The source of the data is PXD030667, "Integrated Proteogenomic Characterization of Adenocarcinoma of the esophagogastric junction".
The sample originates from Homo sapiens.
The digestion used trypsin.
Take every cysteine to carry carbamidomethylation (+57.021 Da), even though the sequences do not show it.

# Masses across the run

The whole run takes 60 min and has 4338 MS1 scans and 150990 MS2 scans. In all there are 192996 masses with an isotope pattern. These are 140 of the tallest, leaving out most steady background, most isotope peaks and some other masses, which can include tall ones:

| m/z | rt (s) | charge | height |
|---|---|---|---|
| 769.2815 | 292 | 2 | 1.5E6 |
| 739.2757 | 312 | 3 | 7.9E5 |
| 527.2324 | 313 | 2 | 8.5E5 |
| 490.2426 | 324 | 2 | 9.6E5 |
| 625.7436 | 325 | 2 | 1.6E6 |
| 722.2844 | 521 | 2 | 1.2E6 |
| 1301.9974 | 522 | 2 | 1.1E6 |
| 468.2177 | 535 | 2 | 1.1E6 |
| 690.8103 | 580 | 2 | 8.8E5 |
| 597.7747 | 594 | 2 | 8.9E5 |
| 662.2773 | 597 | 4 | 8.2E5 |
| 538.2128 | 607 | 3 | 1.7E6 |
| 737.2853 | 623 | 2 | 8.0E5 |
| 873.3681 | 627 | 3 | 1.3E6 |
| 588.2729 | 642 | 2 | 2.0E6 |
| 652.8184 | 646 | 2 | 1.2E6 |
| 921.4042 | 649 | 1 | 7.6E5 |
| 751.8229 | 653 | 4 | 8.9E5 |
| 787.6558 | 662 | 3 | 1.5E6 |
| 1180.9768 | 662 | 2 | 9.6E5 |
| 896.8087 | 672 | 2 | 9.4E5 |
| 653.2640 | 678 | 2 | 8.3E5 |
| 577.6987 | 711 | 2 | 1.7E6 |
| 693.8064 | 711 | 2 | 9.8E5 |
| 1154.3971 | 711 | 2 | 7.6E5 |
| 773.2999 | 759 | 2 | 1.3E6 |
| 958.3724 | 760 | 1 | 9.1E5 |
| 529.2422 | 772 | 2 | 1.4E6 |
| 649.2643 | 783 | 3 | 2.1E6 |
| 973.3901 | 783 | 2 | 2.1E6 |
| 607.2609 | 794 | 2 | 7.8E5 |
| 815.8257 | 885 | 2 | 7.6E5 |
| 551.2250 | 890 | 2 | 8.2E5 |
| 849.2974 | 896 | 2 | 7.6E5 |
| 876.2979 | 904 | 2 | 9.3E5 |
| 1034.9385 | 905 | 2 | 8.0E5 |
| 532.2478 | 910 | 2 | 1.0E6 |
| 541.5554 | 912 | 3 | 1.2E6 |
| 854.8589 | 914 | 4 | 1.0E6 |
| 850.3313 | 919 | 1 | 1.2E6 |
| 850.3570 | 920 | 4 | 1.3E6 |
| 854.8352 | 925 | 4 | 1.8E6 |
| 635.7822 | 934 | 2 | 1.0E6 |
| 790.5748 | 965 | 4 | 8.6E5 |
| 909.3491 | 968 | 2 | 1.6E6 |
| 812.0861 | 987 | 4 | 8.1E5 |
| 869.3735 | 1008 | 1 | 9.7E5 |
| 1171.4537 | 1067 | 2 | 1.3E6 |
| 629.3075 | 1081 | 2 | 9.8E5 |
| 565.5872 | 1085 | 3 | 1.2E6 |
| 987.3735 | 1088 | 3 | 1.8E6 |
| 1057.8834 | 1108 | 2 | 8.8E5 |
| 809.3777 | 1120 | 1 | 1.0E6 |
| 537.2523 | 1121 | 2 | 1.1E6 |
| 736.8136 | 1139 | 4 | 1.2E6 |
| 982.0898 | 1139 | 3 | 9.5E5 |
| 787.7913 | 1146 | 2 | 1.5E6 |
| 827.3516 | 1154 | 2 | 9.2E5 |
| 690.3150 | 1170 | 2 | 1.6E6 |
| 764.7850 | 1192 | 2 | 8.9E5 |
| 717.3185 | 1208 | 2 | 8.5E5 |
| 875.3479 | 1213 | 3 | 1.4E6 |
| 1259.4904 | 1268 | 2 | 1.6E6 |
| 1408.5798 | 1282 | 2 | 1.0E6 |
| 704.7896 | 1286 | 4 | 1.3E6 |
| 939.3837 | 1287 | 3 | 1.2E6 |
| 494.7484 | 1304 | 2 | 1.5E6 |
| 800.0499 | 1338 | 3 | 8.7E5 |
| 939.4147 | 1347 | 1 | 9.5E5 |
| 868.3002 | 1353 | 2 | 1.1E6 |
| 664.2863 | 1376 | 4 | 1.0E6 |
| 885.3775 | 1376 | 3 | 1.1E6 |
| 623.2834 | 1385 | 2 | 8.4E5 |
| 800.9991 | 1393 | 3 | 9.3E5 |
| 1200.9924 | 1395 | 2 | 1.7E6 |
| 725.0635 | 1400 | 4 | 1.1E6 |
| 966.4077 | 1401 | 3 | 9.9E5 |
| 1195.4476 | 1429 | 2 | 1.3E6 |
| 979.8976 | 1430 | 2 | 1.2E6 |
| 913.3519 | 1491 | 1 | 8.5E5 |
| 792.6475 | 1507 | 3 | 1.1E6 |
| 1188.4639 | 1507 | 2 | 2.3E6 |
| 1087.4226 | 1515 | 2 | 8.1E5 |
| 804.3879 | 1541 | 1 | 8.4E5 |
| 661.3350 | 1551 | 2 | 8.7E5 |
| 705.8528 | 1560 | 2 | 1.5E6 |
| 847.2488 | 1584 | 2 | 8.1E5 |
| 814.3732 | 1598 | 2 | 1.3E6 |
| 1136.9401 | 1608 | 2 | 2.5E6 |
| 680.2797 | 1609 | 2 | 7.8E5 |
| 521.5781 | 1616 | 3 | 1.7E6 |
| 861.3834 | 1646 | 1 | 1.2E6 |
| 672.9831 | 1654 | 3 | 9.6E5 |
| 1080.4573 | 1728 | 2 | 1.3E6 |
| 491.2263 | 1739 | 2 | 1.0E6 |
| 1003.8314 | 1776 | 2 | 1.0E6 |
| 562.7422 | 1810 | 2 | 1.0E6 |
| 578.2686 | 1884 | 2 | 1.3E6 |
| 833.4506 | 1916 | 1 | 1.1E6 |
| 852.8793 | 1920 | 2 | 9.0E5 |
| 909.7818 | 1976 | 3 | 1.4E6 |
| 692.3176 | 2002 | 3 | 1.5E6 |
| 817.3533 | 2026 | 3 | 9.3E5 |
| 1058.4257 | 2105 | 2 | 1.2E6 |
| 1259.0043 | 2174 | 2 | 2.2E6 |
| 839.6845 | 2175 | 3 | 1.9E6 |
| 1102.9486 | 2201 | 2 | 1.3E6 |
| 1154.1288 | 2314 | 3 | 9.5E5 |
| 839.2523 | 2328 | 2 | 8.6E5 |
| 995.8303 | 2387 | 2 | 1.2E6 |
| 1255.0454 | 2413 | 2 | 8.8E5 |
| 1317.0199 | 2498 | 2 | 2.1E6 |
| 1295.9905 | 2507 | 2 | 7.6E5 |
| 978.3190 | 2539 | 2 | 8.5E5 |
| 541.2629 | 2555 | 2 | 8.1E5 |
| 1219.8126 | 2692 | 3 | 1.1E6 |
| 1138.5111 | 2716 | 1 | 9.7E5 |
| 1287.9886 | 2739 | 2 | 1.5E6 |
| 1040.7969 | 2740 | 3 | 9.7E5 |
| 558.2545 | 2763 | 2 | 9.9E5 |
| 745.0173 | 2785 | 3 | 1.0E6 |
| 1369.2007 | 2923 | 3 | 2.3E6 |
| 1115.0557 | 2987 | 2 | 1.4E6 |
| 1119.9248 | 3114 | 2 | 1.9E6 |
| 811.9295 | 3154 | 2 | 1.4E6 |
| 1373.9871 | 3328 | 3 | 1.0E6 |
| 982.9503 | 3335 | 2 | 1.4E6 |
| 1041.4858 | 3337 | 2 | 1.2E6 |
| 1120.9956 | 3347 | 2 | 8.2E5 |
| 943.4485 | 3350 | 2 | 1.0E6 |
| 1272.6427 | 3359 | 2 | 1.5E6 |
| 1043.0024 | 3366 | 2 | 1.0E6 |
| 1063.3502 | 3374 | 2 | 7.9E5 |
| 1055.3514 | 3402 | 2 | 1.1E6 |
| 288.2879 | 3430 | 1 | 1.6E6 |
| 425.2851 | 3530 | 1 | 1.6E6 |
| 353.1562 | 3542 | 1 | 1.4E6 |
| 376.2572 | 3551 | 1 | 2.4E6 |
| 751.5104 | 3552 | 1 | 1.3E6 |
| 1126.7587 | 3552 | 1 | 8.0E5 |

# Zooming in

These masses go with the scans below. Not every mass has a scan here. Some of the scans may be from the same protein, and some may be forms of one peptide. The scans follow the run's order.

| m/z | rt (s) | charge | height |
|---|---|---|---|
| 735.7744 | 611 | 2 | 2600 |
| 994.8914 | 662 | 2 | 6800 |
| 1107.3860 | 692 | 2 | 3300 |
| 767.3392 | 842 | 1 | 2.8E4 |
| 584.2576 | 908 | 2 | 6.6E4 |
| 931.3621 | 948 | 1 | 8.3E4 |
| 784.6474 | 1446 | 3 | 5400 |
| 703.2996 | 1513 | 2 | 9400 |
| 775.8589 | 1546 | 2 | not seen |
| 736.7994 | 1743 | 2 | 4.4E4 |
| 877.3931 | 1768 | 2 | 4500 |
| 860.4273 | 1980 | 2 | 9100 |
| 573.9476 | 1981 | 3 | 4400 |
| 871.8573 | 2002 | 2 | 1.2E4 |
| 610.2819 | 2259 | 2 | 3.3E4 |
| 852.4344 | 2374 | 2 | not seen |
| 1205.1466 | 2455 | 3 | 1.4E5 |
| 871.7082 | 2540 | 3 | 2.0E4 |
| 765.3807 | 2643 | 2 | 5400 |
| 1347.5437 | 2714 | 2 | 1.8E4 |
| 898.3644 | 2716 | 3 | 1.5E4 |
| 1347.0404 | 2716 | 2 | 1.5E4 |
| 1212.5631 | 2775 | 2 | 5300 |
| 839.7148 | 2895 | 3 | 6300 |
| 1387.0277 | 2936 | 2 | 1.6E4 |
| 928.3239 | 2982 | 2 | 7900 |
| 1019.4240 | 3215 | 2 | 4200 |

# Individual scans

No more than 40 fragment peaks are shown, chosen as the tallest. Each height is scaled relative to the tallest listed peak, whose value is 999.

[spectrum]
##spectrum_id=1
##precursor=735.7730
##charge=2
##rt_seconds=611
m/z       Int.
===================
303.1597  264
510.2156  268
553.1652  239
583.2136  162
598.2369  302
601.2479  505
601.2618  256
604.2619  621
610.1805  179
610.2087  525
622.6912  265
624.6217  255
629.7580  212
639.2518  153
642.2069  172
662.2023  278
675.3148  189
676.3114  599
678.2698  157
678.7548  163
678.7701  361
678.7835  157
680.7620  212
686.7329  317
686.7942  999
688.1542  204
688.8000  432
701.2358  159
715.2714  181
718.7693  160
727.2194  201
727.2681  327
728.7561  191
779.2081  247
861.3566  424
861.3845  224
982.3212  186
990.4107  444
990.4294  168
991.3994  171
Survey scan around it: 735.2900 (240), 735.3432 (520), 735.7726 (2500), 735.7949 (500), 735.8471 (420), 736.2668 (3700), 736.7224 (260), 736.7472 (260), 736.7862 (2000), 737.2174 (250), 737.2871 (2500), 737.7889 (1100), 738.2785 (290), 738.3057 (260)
Matched peaks:
604.2619  y5
675.3148  y6
861.3566  y8
990.4107  y9
610.1805  b5
982.3212  b9
601.2618  y11-H3PO4^2
779.2081  b7-NH3
686.7942  precursor-H3PO4^2
727.2681  precursor-NH3^2
553.1652  internal-NT[+79.9663]QE
Shortlist:
  GNT[+79.9663]QEDAADGEQR | 99%
From: Apolipoprotein B receptor (APOBR, Q0VD83)

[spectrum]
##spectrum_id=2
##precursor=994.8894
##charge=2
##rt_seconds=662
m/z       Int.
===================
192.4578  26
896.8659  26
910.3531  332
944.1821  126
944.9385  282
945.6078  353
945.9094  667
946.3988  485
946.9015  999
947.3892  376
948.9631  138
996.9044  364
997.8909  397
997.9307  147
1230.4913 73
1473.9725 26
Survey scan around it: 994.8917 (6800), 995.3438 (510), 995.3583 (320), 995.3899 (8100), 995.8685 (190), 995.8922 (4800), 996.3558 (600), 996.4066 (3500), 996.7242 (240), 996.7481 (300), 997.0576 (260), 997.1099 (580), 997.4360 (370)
Matched peaks: none made
Shortlist: unidentified

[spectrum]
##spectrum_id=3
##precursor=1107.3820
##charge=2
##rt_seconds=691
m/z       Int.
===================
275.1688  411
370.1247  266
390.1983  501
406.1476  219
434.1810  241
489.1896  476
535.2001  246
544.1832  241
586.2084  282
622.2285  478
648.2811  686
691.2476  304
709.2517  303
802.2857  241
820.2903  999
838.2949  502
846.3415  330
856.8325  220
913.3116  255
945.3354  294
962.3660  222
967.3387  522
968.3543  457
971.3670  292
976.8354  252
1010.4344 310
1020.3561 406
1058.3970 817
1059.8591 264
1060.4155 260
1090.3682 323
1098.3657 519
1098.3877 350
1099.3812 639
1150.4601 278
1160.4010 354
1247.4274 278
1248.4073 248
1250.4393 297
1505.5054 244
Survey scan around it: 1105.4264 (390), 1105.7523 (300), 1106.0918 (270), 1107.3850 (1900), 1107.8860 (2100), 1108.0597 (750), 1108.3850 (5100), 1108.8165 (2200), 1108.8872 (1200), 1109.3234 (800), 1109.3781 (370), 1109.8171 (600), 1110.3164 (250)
Matched peaks:
275.1688  y3
390.1983  y4
648.2811  y6
1160.4010  y10
1247.4274  y11
1505.5054  y13
976.8354  y18^2
1020.3561  y19^2
406.1476  b5
622.2285  b7
709.2517  b8
838.2949  b9
967.3387  b10
846.3415  y8-H3PO4
971.3670  y19-H3PO4^2
489.1896  b6-H2O
691.2476  b8-H2O
820.2903  b9-H2O
1058.3970  precursor-H3PO4^2
1098.3877  precursor-H2O^2
Shortlist:
  SSSGSTDSEESTDS[+79.9663]EEEDGAK | 90%
From: Serine/threonine-protein phosphatase 6 regulatory subunit 3 (PPP6R3, Q5H9R7)

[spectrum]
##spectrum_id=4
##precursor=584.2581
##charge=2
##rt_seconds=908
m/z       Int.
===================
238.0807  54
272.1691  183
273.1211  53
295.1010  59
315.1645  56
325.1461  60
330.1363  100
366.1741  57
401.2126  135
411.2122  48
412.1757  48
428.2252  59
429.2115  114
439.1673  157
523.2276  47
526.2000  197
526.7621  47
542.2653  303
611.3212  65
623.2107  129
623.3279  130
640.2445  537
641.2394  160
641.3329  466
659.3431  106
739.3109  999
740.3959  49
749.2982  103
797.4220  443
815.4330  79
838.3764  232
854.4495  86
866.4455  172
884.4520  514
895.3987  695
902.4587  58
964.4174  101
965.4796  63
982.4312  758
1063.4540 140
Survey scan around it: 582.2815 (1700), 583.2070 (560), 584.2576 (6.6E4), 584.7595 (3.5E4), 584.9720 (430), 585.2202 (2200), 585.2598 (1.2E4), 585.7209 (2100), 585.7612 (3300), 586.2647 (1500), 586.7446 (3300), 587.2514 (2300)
Matched peaks:
272.1691  y2
439.1673  y3
526.2000  y4
640.2445  y5
739.3109  y6
838.3764  y7
895.3987  y8
982.4312  y9
273.1211  b3
330.1363  b4
429.2115  b5
428.2252  y4-H3PO4
542.2653  y5-H3PO4
623.2107  y5-NH3
641.3329  y6-H3PO4
740.3959  y7-H3PO4
797.4220  y8-H3PO4
884.4520  y9-H3PO4
964.4174  y9-H2O
412.1757  b5-NH3
401.2126  a5
315.1645  internal-ASGV
Shortlist:
  NASGVVNSS[+79.9663]PR | 98%
From: Macoilin (MACO1, Q8N5G2)

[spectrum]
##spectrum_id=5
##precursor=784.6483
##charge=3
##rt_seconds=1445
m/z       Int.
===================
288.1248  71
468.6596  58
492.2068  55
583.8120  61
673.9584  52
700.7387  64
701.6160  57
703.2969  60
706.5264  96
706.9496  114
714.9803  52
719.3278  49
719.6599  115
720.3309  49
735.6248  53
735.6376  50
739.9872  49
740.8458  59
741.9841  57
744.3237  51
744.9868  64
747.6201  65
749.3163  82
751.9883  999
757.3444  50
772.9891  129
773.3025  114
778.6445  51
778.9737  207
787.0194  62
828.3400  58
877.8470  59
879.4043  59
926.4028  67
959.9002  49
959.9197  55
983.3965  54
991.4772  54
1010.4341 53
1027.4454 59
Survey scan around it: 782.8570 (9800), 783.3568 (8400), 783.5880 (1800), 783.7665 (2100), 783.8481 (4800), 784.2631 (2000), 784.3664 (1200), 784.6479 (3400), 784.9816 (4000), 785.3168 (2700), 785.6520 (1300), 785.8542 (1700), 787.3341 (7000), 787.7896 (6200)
Matched peaks:
468.6596  y8^2
735.6248  y19^3
959.9197  y17-H3PO4^2
1010.4341  y18-H3PO4^2
1027.4454  b9-H2O
983.3965  b17-H3PO4^2
751.9883  precursor-H3PO4^3
778.6445  precursor-H2O^3
778.9737  precursor-NH3^3
Shortlist:
  FSTYTSDKDENKLS[+79.9663]EAS[+79.9663]GGR | 15%
  FSTYTS[+79.9663]DKDENKLS[+79.9663]EASGGR | 10%
  FSTYTS[+79.9663]DKDENKLSEAS[+79.9663]GGR | 10%
  FSTYT[+79.9663]SDKDENKLS[+79.9663]EASGGR | 5%
Localization is not certain.
From: Zinc finger CCCH domain-containing protein 15 (ZC3H15, Q8WU90), if the peptide is right

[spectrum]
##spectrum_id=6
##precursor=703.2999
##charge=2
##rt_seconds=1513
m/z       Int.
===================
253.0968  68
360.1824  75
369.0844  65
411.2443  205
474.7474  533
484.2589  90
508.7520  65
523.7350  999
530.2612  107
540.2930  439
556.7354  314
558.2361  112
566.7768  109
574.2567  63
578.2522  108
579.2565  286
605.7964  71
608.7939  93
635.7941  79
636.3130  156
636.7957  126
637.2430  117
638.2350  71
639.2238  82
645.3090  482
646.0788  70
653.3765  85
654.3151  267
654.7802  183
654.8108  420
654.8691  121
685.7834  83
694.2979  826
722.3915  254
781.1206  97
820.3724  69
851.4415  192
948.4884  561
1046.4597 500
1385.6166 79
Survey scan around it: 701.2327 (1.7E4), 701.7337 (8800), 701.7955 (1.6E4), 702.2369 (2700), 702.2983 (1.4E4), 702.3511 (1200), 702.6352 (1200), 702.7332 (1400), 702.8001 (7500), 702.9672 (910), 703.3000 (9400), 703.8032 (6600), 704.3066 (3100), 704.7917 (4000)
Matched peaks:
411.2443  y3
540.2930  y4
653.3765  y5
820.3724  y6
1046.4597  y8
523.7350  y8^2
722.3915  y6-H3PO4
851.4415  y7-H3PO4
948.4884  y8-H3PO4
474.7474  y8-H3PO4^2
579.2565  y9-H2O^2
654.3151  precursor-H3PO4^2
694.2979  precursor-H2O^2
654.8108  precursor-H3PO4^2 M+1
Shortlist:
  ETEPES[+79.9663]LEHVR | 99%
From: Apolipoprotein B receptor (APOBR, Q0VD83)

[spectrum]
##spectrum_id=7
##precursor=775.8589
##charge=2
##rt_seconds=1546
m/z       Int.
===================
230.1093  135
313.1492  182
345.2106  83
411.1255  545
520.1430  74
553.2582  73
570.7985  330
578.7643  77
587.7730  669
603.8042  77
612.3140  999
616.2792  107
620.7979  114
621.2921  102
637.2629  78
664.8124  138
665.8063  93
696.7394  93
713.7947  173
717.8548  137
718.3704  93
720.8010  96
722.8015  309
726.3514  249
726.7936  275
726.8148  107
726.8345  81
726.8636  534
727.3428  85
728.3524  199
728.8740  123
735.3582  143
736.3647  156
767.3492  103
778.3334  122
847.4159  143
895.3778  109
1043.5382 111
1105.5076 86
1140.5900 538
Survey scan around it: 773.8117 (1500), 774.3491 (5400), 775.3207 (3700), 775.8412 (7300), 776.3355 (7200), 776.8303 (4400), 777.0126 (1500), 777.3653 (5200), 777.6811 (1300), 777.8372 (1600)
Matched peaks:
718.3704  y6
847.4159  y7
1043.5382  y9
1140.5900  y10
570.7985  y10^2
411.1255  b3
612.3140  y11-H3PO4^2
313.1492  b3-H3PO4
726.8636  precursor-H3PO4^2
767.3492  precursor-NH3^2
Shortlist:
  TQT[+79.9663]PPVEENVTQK | 85%
From: tRNA N(3)-cytidine methyltransferase METTL2B (METTL2B, Q6P1Q9)

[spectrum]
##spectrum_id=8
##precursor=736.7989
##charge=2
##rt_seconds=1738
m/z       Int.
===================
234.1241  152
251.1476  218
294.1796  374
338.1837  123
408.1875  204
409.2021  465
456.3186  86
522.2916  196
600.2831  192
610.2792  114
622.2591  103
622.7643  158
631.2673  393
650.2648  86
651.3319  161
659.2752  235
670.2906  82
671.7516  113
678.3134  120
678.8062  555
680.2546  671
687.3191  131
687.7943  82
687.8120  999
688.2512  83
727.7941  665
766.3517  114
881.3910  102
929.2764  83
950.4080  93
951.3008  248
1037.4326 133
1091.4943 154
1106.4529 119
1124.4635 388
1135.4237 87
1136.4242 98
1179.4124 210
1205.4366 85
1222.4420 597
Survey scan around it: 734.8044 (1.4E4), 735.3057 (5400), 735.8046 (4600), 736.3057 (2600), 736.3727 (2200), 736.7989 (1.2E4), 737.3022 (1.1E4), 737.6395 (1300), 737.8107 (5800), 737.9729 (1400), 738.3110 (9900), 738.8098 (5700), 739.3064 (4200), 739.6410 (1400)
Matched peaks:
294.1796  y2
409.2021  y3
522.2916  y4
651.3319  y5
766.3517  y6
881.3910  y7
1135.4237  y9
1222.4420  y10
680.2546  y11^2
251.1476  b2
338.1837  b3
951.3008  b8
1179.4124  b10
950.4080  y8-H3PO4
1037.4326  y9-H3PO4
1124.4635  y10-H3PO4
1205.4366  y10-NH3
631.2673  y11-H3PO4^2
671.7516  y11-NH3^2
687.8120  precursor-H3PO4^2
727.7941  precursor-H2O^2
1136.4242  y9 M+1
Shortlist:
  IHSSS[+79.9663]DDEIDFK | 75%
  IHSS[+79.9663]SDDEIDFK | 25%
Localization is not certain.
From: Serine/threonine-protein phosphatase 6 regulatory subunit 3 (PPP6R3, Q5H9R7)

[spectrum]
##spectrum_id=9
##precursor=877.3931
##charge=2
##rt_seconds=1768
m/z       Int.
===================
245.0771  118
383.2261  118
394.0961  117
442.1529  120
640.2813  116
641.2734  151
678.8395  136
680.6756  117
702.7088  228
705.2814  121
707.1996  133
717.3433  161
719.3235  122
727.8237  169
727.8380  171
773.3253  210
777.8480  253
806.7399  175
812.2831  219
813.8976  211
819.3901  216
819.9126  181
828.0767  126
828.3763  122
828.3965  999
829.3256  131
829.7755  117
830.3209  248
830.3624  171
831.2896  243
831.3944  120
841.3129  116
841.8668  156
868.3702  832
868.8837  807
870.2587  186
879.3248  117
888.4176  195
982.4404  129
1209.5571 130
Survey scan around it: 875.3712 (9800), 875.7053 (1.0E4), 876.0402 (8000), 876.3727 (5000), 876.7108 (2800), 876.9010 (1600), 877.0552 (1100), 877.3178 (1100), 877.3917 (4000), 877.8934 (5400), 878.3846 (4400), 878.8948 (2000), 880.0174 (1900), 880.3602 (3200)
Matched peaks:
868.3702  y7
245.0771  b2
773.3253  b7
442.1529  b4-H2O
640.2813  b6-H2O
641.2734  b6-NH3
828.3965  precursor-H3PO4^2
868.8837  precursor-NH3^2
Shortlist:
  EDNTVVDIGSS[+79.9663]PERR | 50%
  EDNTVVDIGS[+79.9663]SPERR | 10%
Localization is not certain.
From: Zinc finger protein 875 (ZNF875, P10072), if the peptide is right

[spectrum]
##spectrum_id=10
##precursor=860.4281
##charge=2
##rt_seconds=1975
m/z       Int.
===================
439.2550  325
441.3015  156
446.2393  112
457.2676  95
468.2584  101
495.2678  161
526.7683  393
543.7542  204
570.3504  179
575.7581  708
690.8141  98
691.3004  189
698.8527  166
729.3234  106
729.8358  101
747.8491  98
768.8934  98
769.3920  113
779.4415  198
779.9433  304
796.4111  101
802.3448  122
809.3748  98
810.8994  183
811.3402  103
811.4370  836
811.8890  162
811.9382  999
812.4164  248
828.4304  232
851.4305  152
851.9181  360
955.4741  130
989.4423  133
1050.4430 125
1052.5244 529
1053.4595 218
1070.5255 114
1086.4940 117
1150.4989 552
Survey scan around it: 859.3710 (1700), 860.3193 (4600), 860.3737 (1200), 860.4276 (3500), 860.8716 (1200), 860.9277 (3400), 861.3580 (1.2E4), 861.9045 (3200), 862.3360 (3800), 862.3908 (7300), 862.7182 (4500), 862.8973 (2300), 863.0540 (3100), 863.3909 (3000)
Matched peaks:
809.3748  y6
1053.4595  y8
1150.4989  y9
575.7581  y9^2
690.8141  y11^2
441.3015  b4
570.3504  b5
955.4741  y8-H3PO4
1052.5244  y9-H3PO4
526.7683  y9-H3PO4^2
811.4370  precursor-H3PO4^2
828.4304  precursor-CH4SO^2
851.4305  precursor-H2O^2
851.9181  precursor-NH3^2
457.2676  internal-LLTE
811.9382  precursor-H3PO4^2 M+1
Shortlist:
  ILLTEPPM[+15.9949]NPT[+79.9663]KNR | 90%
From: Actin-related protein 2 (ACTR2, P61160)

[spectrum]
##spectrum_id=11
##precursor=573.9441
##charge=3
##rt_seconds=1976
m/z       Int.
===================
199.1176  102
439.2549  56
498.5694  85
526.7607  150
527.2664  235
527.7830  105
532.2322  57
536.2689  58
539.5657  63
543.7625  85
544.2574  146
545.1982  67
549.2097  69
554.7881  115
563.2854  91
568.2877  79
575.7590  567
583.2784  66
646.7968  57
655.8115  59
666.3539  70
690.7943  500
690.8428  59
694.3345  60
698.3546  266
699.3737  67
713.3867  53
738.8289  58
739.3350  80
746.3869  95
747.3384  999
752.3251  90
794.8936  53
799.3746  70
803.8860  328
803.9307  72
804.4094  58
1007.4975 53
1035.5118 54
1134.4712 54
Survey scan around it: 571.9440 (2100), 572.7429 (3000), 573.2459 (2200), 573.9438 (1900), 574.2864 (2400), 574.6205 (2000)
Matched peaks:
575.7590  y9^2
690.7943  y11^2
747.3384  y12^2
498.5694  y12^3
803.8860  y13^2
526.7607  y9-H3PO4^2
698.3546  y12-H3PO4^2
738.8289  y12-NH3^2
794.8936  y13-H2O^2
568.2877  precursor-NH3^3
739.3350  y12-NH3^2 M+1
Shortlist:
  ILLTEPPM[+15.9949]NPT[+79.9663]KNR | 90%
From: Actin-related protein 2 (ACTR2, P61160)

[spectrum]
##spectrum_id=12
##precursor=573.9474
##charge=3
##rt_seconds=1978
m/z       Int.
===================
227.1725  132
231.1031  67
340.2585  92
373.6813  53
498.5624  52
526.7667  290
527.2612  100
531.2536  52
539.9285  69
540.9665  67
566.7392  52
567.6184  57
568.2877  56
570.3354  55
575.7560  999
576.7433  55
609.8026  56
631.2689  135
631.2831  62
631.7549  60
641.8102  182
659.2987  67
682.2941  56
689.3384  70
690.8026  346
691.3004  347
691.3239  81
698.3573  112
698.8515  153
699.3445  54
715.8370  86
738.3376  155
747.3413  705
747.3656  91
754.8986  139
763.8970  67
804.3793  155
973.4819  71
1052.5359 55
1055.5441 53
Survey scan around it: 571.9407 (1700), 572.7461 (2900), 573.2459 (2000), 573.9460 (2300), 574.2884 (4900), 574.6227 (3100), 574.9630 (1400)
Same precursor as scan 11 and at about the same time. Recurring here: scan 11's y9^2, y11^2, y12^2 and y12^3.
Matched peaks:
575.7560  y9^2
690.8026  y11^2
747.3413  y12^2
498.5624  y12^3
227.1725  b2
340.2585  b3
1052.5359  y9-H3PO4
526.7667  y9-H3PO4^2
631.2689  y10-H2O^2
641.8102  y11-H3PO4^2
682.2941  y11-NH3^2
698.3573  y12-H3PO4^2
738.3376  y12-H2O^2
754.8986  y13-H3PO4^2
691.3004  y11^2 M+1
Shortlist:
  ILLTEPPM[+15.9949]NPT[+79.9663]KNR | 90%
From: Actin-related protein 2 (ACTR2, P61160)

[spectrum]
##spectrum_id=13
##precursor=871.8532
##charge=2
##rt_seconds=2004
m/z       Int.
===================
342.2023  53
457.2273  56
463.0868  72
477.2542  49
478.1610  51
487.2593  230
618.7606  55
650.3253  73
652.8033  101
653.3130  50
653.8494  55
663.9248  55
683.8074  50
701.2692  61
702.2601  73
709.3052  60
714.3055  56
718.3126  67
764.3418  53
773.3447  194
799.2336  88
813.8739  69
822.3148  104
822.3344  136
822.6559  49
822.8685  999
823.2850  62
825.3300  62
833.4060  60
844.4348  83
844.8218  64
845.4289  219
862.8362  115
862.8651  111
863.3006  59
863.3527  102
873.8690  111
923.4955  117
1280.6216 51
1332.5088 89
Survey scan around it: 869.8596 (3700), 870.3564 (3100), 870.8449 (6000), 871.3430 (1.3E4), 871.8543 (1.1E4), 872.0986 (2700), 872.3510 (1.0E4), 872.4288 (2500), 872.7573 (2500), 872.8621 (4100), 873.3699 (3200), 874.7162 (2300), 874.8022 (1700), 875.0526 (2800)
Matched peaks: none made
Shortlist: unassigned

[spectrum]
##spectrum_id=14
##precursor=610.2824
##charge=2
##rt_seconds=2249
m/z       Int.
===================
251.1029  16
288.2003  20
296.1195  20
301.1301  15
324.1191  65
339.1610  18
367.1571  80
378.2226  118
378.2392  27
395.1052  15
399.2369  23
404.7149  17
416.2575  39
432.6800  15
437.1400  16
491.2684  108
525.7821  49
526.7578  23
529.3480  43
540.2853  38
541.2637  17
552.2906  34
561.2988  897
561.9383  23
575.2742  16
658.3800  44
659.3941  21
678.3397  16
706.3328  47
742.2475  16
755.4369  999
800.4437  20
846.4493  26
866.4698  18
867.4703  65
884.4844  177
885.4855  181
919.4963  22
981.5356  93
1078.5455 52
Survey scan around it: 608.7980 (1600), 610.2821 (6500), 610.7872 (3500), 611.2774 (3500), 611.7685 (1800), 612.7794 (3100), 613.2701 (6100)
Matched peaks:
288.2003  y2
416.2575  y3
529.3480  y4
658.3800  y5
755.4369  y6
378.2226  y6^2
884.4844  y7
981.5356  y8
491.2684  y8^2
399.2369  y3-NH3
866.4698  y7-H2O
867.4703  y7-NH3
525.7821  y9-H3PO4^2
367.1571  b4-H3PO4
706.3328  b7-H3PO4
561.2988  precursor-H3PO4^2
885.4855  y7 M+1
Shortlist:
  AS[+79.9663]PEPELQLR | 99%
From: Interferon-induced helicase C domain-containing protein 1 (IFIH1, Q9BYX4)

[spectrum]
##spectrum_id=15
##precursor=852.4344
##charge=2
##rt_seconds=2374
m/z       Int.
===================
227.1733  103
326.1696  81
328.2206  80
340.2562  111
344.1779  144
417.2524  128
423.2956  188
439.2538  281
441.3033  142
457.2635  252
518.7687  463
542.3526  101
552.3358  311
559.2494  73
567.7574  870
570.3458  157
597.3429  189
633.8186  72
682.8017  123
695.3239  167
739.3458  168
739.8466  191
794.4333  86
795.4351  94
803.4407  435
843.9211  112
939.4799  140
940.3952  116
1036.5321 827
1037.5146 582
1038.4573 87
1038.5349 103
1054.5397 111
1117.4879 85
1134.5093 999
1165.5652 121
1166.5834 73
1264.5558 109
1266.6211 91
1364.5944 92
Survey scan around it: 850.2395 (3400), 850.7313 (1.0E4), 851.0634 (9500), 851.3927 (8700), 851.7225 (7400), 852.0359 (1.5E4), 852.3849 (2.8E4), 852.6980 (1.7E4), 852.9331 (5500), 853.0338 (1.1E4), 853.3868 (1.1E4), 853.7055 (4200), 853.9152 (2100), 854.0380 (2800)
Relative to scan 12, the neutral mass is about 15.97 Da lighter. The peaks in common include that scan's b2 and b3. Moved by the same mass, divided by the ion's charge: scan 12's y12^2 to 739.3458.
Matched peaks:
417.2524  y3
695.3239  y5
940.3952  y7
1134.5093  y9
567.7574  y9^2
1364.5944  y11
682.8017  y11^2
739.3458  y12^2
227.1733  b2
340.2562  b3
441.3033  b4
570.3458  b5
597.3429  y5-H3PO4
939.4799  y8-H3PO4
1036.5321  y9-H3PO4
1117.4879  y9-NH3
518.7687  y9-H3PO4^2
559.2494  y9-NH3^2
1165.5652  y10-H3PO4
1266.6211  y11-H3PO4
633.8186  y11-H3PO4^2
423.2956  b4-H2O
552.3358  b5-H2O
542.3526  a5
803.4407  precursor-H3PO4^2
843.9211  precursor-NH3^2
326.1696  internal-LTE-H2O
328.2206  internal-LLT
344.1779  internal-LTE
457.2635  internal-LLTE
739.8466  y12^2 M+1
Shortlist:
  ILLTEPPMNPT[+79.9663]KNR | 99%
From: Actin-related protein 2 (ACTR2, P61160)

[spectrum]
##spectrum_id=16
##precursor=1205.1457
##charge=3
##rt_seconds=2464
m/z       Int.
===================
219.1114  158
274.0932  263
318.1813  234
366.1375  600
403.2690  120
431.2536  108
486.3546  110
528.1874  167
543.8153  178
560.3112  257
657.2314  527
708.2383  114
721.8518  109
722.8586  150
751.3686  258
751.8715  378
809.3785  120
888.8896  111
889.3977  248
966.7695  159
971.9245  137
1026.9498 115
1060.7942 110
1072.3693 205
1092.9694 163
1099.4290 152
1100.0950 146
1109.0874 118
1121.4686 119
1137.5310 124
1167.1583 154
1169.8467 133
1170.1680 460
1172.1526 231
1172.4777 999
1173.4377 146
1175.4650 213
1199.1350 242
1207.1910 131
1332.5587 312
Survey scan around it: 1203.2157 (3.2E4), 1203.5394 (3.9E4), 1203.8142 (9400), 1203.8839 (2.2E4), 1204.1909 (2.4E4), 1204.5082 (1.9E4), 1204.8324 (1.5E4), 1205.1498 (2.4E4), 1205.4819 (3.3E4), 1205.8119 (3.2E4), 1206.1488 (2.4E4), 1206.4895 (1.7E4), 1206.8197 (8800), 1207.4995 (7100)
Matched peaks:
722.8586  y12^2
751.3686  y13^2
888.8896  y15^2
219.1114  b2
318.1813  b3
560.3112  b5
1121.4686  b10
1172.4777  precursor-H3PO4^3
1199.1350  precursor-H2O^3
751.8715  y13^2 M+1
Shortlist:
  FAVIEDDSDEGGDDEY[+79.9663]CDGDEDEDDLKKPLK | 30%
  FAVIEDDS[+79.9663]DEGGDDEYCDGDEDEDDLKKPLK | 25%
Localization is not certain.
From: Interferon-induced helicase C domain-containing protein 1 (IFIH1, Q9BYX4), if the peptide is right

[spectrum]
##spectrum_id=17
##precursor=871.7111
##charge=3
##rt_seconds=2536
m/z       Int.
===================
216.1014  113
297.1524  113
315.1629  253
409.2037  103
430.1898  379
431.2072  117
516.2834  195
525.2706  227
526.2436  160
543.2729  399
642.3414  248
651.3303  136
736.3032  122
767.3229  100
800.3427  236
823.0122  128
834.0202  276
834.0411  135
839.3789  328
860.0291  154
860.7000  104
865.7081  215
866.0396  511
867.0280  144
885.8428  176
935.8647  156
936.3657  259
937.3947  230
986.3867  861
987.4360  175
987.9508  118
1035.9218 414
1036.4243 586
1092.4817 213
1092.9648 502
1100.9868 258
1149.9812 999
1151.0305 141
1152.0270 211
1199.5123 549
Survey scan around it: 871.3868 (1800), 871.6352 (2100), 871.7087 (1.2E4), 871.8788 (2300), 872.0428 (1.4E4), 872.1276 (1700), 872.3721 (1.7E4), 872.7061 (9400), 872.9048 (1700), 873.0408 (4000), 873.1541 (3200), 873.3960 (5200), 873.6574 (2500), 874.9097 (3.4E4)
Matched peaks:
409.2037  y3
651.3303  y5
935.8647  y15^2
986.3867  y16^2
1035.9218  y17^2
1149.9812  y19^2
1199.5123  y20^2
315.1629  b3
430.1898  b4
543.2729  b5
642.3414  b6
937.3947  y16-H3PO4^2
1100.9868  y19-H3PO4^2
297.1524  b3-H2O
526.2436  b5-NH3
987.4360  b9-NH3
865.7081  precursor-H2O^3
866.0396  precursor-H2O^3 M+1
936.3657  y15^2 M+1
1036.4243  y17^2 M+1
Shortlist:
  NTVDLVTTCHIHS[+79.9663]SSDDEIDFK | 40%
  NTVDLVTTCHIHSS[+79.9663]SDDEIDFK | 30%
  NTVDLVTTCHIHSSS[+79.9663]DDEIDFK | 15%
Localization is not certain.
From: Serine/threonine-protein phosphatase 6 regulatory subunit 3 (PPP6R3, Q5H9R7)

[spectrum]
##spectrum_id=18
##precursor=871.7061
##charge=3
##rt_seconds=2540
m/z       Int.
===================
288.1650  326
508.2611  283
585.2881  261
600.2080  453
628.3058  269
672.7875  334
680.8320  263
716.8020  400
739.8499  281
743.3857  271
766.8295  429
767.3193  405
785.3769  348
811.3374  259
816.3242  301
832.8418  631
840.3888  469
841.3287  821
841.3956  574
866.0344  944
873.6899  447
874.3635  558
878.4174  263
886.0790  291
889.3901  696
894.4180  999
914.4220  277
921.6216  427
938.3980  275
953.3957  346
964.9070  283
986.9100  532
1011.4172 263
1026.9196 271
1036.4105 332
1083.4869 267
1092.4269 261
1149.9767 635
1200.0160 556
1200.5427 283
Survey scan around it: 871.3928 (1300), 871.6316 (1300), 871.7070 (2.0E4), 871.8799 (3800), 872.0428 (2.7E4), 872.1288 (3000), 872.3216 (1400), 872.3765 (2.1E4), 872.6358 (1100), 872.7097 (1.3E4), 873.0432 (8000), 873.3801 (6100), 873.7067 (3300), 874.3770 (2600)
Matched peaks:
1149.9767  y19^2
743.3857  b7
739.8499  b13^2
1026.9196  y17-H2O^2
866.0344  precursor-NH3^3
Shortlist:
  NTVDLVTTCHIHSS[+79.9663]SDDEIDFK | 25%
  NTVDLVTTCHIHSSS[+79.9663]DDEIDFK | 20%
  NTVDLVTTCHIHS[+79.9663]SSDDEIDFK | 10%
Localization is not certain.
From: Serine/threonine-protein phosphatase 6 regulatory subunit 3 (PPP6R3, Q5H9R7), if the peptide is right

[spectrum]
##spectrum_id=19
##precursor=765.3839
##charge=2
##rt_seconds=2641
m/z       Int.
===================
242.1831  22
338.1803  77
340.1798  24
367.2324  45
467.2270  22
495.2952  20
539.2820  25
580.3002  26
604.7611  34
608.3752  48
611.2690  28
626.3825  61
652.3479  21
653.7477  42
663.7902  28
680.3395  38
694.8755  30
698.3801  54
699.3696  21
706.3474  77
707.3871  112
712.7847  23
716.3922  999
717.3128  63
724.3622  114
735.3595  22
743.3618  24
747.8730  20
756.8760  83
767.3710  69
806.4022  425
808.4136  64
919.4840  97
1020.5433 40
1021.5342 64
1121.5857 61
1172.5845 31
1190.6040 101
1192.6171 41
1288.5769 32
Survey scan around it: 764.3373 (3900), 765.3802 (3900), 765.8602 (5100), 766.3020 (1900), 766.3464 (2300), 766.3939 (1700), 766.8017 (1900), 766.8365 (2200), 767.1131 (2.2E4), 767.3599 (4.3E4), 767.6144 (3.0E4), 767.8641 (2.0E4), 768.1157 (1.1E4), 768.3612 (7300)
Matched peaks:
338.1803  y2
467.2270  y3
580.3002  y4
806.4022  y6
919.4840  y7
1020.5433  y8
1121.5857  y9
1288.5769  y10
242.1831  b2
611.2690  b5
724.3622  b6
1190.6040  y10-H3PO4
652.3479  y11-H3PO4^2
626.3825  b6-H3PO4
706.3474  b6-H2O
716.3922  precursor-H3PO4^2
756.8760  precursor-NH3^2
Shortlist:
  KLS[+79.9663]TTLPEIEYR | 95%
From: Macoilin (MACO1, Q8N5G2)

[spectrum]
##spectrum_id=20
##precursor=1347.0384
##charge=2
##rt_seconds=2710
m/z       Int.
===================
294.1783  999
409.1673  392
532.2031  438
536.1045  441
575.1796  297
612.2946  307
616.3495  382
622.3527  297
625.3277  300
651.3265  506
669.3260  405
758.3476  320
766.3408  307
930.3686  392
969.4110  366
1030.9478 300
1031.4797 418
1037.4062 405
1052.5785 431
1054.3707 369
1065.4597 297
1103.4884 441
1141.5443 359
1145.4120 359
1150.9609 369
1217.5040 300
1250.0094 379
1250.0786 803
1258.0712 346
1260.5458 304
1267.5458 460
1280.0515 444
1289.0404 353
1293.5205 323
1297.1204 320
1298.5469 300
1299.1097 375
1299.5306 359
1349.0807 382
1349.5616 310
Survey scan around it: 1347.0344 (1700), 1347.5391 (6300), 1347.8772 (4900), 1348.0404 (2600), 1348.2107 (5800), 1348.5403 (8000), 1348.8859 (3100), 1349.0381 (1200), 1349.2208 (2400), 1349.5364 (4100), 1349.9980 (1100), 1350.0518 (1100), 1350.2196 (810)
Matched peaks:
294.1783  y2
651.3265  y5
1141.5443  b10
625.3277  b6-NH3
1037.4062  b18-H3PO4^2
Shortlist:
  NTVDLVTTCHIHS[+79.9663]SS[+79.9663]DDEIDFK | 25%
  NTVDLVTTCHIHS[+79.9663]S[+79.9663]SDDEIDFK | 20%
  NTVDLVTTCHIHSS[+79.9663]S[+79.9663]DDEIDFK | 5%
Localization is not certain.
From: Serine/threonine-protein phosphatase 6 regulatory subunit 3 (PPP6R3, Q5H9R7), if the peptide is right

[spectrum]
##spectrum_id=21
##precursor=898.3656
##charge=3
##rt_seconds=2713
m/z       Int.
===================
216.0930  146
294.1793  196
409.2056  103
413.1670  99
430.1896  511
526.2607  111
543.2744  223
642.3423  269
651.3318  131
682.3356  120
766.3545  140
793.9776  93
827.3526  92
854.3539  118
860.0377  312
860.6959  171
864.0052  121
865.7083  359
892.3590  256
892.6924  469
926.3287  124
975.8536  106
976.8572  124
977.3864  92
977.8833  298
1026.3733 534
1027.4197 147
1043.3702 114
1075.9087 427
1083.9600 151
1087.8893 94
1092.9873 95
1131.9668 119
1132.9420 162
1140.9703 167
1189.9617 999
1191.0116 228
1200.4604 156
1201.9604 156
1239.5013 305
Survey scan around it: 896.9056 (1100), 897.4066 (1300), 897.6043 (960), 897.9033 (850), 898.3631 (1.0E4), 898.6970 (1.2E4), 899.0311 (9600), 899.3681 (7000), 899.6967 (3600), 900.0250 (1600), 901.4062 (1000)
Matched peaks:
294.1793  y2
409.2056  y3
651.3318  y5
766.3545  y6
975.8536  y15^2
1026.3733  y16^2
1075.9087  y17^2
1189.9617  y19^2
1239.5013  y20^2
430.1896  b4
543.2744  b5
642.3423  b6
1200.4604  b20^2
977.3864  y16-H3PO4^2
1140.9703  y19-H3PO4^2
413.1670  b4-NH3
865.7083  precursor-H3PO4^3
892.3590  precursor-H2O^3
892.6924  precursor-NH3^3
Shortlist:
  NTVDLVTTCHIHS[+79.9663]S[+79.9663]SDDEIDFK | 30%
  NTVDLVTTCHIHS[+79.9663]SS[+79.9663]DDEIDFK | 20%
  NTVDLVTTCHIHSS[+79.9663]S[+79.9663]DDEIDFK | 15%
  NTVDLVTT[+79.9663]CHIHS[+79.9663]SSDDEIDFK | 10%
Localization is not certain.
From: Serine/threonine-protein phosphatase 6 regulatory subunit 3 (PPP6R3, Q5H9R7), if the peptide is right

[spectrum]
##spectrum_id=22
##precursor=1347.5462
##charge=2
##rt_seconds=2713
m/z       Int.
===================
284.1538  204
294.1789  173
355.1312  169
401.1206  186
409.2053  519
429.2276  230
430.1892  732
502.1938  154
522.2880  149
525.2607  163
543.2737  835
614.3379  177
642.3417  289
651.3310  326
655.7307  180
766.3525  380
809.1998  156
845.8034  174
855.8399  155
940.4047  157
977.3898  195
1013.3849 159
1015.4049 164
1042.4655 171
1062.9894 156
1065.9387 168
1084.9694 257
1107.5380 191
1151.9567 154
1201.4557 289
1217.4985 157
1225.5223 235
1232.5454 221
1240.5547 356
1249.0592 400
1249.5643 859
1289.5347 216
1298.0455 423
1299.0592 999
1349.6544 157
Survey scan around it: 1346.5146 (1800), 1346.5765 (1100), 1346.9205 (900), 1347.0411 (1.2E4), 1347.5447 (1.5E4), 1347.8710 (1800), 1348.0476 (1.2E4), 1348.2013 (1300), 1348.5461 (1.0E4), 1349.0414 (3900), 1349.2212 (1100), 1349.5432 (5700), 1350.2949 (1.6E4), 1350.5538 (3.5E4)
Matched peaks:
294.1789  y2
409.2053  y3
522.2880  y4
651.3310  y5
766.3525  y6
430.1892  b4
543.2737  b5
642.3417  b6
977.3898  y16-H3PO4^2
525.2607  b5-H2O
1298.0455  precursor-H3PO4^2
Shortlist:
  NTVDLVTTCHIHS[+79.9663]S[+79.9663]SDDEIDFK via the M+1 peak | 25%
  NTVDLVTT[+79.9663]CHIHS[+79.9663]SSDDEIDFK via the M+1 peak | 15%
  NTVDLVT[+79.9663]TCHIHS[+79.9663]SSDDEIDFK via the M+1 peak | 15%
  NTVDLVTTCHIHS[+79.9663]SS[+79.9663]DDEIDFK via the M+1 peak | 10%
Localization is not certain.
From: Serine/threonine-protein phosphatase 6 regulatory subunit 3 (PPP6R3, Q5H9R7), if the peptide is right

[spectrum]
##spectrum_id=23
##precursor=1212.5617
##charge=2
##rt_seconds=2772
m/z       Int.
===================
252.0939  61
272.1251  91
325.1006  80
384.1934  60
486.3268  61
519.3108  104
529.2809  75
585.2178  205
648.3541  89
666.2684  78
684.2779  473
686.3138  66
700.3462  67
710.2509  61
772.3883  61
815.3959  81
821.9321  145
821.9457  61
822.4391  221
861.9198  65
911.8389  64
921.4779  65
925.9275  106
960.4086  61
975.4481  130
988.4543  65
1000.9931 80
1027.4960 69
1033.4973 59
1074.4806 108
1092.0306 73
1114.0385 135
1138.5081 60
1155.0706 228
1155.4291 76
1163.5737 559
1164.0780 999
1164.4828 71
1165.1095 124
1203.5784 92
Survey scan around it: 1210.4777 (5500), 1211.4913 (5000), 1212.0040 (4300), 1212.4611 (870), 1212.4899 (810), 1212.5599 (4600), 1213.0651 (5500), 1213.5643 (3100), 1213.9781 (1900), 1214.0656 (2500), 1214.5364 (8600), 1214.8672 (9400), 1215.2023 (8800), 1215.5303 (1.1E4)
Matched peaks:
519.3108  y5
648.3541  y6
684.2779  b6
821.9457  y15-H3PO4^2
861.9198  y15-H2O^2
1114.0385  y20-H3PO4^2
666.2684  b6-H2O
1074.4806  b19-NH3^2
1163.5737  precursor-H3PO4^2
1203.5784  precursor-H2O^2
585.2178  internal-PNEED
1164.0780  precursor-H3PO4^2 M+1
Shortlist:
  VPNEEDPSLDRPFIS[+79.9663]EGTTLK | 35%
  VPNEEDPS[+79.9663]LDRPFISEGTTLK | 20%
Localization is not certain.
From: TGF-beta receptor type-1 (TGFBR1, P36897), if the peptide is right

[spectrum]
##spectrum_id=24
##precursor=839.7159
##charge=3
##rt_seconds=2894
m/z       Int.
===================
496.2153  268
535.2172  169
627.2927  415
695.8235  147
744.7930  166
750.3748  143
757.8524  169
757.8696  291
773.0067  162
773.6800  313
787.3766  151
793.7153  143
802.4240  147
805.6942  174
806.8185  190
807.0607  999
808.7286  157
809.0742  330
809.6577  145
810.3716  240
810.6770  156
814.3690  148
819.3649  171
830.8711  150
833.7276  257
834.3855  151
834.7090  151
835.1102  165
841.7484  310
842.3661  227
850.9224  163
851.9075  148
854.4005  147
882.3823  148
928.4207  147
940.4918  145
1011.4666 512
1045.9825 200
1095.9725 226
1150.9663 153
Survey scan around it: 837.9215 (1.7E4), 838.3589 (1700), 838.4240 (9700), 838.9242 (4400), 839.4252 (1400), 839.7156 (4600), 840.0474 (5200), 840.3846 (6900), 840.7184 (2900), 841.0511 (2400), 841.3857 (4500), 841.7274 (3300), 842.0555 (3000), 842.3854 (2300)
Matched peaks:
627.2927  y11^2
842.3661  y15^2
1011.4666  y18^2
773.0067  y20^3
496.2153  b4
810.3716  b14^2
882.3823  b16^2
1045.9825  y19-H3PO4^2
807.0607  precursor-H3PO4^3
833.7276  precursor-H2O^3
Shortlist:
  SLKS[+79.9663]PIQSDLDAFHSGFQTCAK | 50%
  S[+79.9663]LKSPIQSDLDAFHSGFQTCAK | 10%
Localization is not certain.
From: Class E basic helix-loop-helix protein 41 (BHLHE41, Q9C0J9), if the peptide is right

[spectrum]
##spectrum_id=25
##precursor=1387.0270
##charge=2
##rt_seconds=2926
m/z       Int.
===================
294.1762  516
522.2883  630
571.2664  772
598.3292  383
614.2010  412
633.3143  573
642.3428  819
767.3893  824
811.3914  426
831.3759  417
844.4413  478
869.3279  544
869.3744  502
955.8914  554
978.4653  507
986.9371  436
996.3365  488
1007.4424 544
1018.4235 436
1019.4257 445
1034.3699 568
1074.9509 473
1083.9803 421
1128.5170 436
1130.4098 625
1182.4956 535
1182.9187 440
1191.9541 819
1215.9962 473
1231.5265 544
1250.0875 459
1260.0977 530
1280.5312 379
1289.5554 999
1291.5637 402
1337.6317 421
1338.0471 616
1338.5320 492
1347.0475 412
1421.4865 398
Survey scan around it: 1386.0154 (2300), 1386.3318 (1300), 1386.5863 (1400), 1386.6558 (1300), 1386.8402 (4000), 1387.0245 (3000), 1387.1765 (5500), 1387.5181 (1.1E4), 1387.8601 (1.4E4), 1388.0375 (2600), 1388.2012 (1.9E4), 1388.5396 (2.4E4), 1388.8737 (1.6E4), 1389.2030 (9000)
Matched peaks: none made
Shortlist: unassigned

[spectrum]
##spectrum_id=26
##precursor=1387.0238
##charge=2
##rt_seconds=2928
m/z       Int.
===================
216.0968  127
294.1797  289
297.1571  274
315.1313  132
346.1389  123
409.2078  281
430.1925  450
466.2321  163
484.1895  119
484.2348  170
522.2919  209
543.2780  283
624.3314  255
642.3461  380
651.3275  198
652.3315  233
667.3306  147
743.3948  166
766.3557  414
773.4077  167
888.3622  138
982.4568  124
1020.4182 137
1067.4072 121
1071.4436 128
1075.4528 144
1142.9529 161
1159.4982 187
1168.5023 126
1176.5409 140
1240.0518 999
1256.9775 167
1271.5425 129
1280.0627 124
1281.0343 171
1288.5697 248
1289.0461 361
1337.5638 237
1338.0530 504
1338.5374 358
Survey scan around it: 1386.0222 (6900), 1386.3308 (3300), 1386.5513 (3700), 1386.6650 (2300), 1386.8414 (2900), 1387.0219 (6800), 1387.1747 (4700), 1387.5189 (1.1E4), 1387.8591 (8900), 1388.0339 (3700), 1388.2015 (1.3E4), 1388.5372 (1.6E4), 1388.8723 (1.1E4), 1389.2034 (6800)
Matched peaks:
294.1797  y2
409.2078  y3
522.2919  y4
651.3275  y5
766.3557  y6
216.0968  b2
430.1925  b4
543.2780  b5
642.3461  b6
743.3948  b7
1281.0343  y21-H3PO4^2
297.1571  b3-H2O
624.3314  b6-H2O
1067.4072  b9-NH3
1338.0530  precursor-H3PO4^2
Shortlist:
  NTVDLVTT[+79.9663]CHIHS[+79.9663]S[+79.9663]SDDEIDFK | 35%
  NTVDLVTTCHIHS[+79.9663]S[+79.9663]S[+79.9663]DDEIDFK | 20%
  NTVDLVTT[+79.9663]CHIHS[+79.9663]SS[+79.9663]DDEIDFK | 15%
  NTVDLVTT[+79.9663]CHIHSS[+79.9663]S[+79.9663]DDEIDFK | 10%
Localization is not certain.
From: Serine/threonine-protein phosphatase 6 regulatory subunit 3 (PPP6R3, Q5H9R7), if the peptide is right

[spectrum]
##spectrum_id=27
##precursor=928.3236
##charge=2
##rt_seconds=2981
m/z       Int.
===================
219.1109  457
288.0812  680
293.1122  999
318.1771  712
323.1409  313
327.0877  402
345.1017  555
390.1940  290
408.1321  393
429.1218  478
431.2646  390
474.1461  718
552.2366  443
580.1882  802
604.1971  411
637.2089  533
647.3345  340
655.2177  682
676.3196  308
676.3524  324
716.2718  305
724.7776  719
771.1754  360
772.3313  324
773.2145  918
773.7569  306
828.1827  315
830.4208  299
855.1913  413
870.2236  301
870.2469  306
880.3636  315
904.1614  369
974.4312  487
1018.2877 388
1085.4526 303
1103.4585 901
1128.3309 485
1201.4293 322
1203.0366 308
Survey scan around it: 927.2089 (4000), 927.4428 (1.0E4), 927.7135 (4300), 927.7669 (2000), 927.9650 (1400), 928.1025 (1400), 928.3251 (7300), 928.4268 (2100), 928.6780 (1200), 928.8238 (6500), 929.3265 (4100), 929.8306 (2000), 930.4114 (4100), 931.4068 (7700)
Matched peaks:
655.2177  y6
219.1109  b2
318.1771  b3
431.2646  b4
1201.4293  b10
293.1122  y2-H2O
408.1321  y3-H2O
580.1882  y5-H2O
637.2089  y6-H2O
1103.4585  b10-H3PO4
288.0812  internal-GDD
345.1017  internal-GGDD
Shortlist:
  FAVIEDDS[+79.9663]DEGGDDEY | 75%
From: Interferon-induced helicase C domain-containing protein 1 (IFIH1, Q9BYX4), if the peptide is right

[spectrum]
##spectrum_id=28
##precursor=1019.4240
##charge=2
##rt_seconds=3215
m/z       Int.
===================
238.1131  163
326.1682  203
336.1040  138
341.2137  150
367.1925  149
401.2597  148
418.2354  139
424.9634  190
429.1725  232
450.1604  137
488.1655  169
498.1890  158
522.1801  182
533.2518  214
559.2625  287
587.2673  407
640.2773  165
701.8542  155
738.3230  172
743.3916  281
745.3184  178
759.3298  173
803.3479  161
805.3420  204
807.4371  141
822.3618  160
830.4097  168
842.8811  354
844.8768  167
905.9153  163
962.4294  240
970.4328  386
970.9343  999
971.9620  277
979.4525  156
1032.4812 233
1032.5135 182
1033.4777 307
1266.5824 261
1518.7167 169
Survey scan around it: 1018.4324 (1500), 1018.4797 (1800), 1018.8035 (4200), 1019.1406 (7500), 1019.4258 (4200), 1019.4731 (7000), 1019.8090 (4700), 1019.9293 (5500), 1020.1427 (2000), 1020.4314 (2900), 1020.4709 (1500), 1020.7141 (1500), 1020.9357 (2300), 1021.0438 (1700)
Matched peaks:
418.2354  y4
533.2518  y5
743.3916  y7
830.4097  y8
1032.4812  y10
1266.5824  y12
842.8811  y16^2
522.1801  b4
587.2673  b5-H3PO4
970.4328  precursor-H3PO4^2
326.1682  internal-PLD
Shortlist:
  WS[+79.9663]PAYSFSSDSPLDSSPK | 95%
From: Diacylglycerol lipase-beta (DAGLB, Q8NCG7)

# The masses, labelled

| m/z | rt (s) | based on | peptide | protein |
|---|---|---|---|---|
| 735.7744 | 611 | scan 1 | GNT[+79.9663]QEDAADGEQR | APOBR |
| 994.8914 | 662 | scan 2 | unlabelled | - |
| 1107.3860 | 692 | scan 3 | SSSGSTDSEESTDS[+79.9663]EEEDGAK | PPP6R3 |
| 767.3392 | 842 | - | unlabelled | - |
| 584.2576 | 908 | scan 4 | NASGVVNSS[+79.9663]PR | MACO1 |
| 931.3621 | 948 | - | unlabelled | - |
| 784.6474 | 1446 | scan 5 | FSTYTSDKDENKLS[+79.9663]EAS[+79.9663]GGR (only a guess) | ZC3H15, if the peptide is right |
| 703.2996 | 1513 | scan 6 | ETEPES[+79.9663]LEHVR | APOBR |
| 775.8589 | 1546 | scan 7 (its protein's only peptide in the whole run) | TQT[+79.9663]PPVEENVTQK | METTL2B (rests on one peptide) |
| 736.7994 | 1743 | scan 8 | IHSSS[+79.9663]DDEIDFK (site uncertain) | PPP6R3 |
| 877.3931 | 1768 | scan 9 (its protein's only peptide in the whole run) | EDNTVVDIGSS[+79.9663]PERR (only a guess) | ZNF875, if the peptide is right (rests on one peptide) |
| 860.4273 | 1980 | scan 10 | ILLTEPPM[+15.9949]NPT[+79.9663]KNR | ACTR2 |
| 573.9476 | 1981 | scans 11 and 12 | ILLTEPPM[+15.9949]NPT[+79.9663]KNR | ACTR2 |
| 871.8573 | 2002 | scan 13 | unlabelled | - |
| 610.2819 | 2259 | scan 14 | AS[+79.9663]PEPELQLR | IFIH1 |
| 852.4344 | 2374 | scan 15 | ILLTEPPMNPT[+79.9663]KNR | ACTR2 |
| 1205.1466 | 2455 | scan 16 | FAVIEDDSDEGGDDEY[+79.9663]CDGDEDEDDLKKPLK (only a guess) | IFIH1, if the peptide is right |
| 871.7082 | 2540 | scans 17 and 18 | NTVDLVTTCHIHS[+79.9663]SSDDEIDFK (site uncertain) | PPP6R3 |
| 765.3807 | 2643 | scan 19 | KLS[+79.9663]TTLPEIEYR | MACO1 |
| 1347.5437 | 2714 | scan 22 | NTVDLVTTCHIHS[+79.9663]S[+79.9663]SDDEIDFK via the M+1 peak (only a guess) | PPP6R3, if the peptide is right |
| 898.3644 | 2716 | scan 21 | NTVDLVTTCHIHS[+79.9663]S[+79.9663]SDDEIDFK (only a guess) | PPP6R3, if the peptide is right |
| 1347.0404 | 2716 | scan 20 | NTVDLVTTCHIHS[+79.9663]SS[+79.9663]DDEIDFK (only a guess) | PPP6R3, if the peptide is right |
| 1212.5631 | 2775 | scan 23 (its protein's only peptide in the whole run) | VPNEEDPSLDRPFIS[+79.9663]EGTTLK (only a guess) | TGFBR1, if the peptide is right (rests on one peptide) |
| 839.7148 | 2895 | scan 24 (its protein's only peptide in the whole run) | SLKS[+79.9663]PIQSDLDAFHSGFQTCAK (uncertain) | BHLHE41, if the peptide is right (rests on one peptide) |
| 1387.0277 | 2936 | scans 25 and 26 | NTVDLVTT[+79.9663]CHIHS[+79.9663]S[+79.9663]SDDEIDFK (only a guess) | PPP6R3, if the peptide is right |
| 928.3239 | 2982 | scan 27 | FAVIEDDS[+79.9663]DEGGDDEY (uncertain) | IFIH1, if the peptide is right |
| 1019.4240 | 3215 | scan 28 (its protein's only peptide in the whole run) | WS[+79.9663]PAYSFSSDSPLDSSPK | DAGLB (rests on one peptide) |

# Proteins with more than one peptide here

- Scans 1 and 6: 2 peptides of Apolipoprotein B receptor (APOBR, Q0VD83). These scans cover residues 635-647 and 934-944 of its 1097 residues.
- Scans 3, 8 and 17: 3 peptides of Serine/threonine-protein phosphatase 6 regulatory subunit 3 (PPP6R3, Q5H9R7). These scans cover residues 511-532 and 638-658 of its 873 residues. Scans 18, 20, 21, 22 and 26 may belong here too.
- Scans 4 and 19: 2 peptides of Macoilin (MACO1, Q8N5G2). These scans cover residues 242-253 and 324-334 of its 664 residues.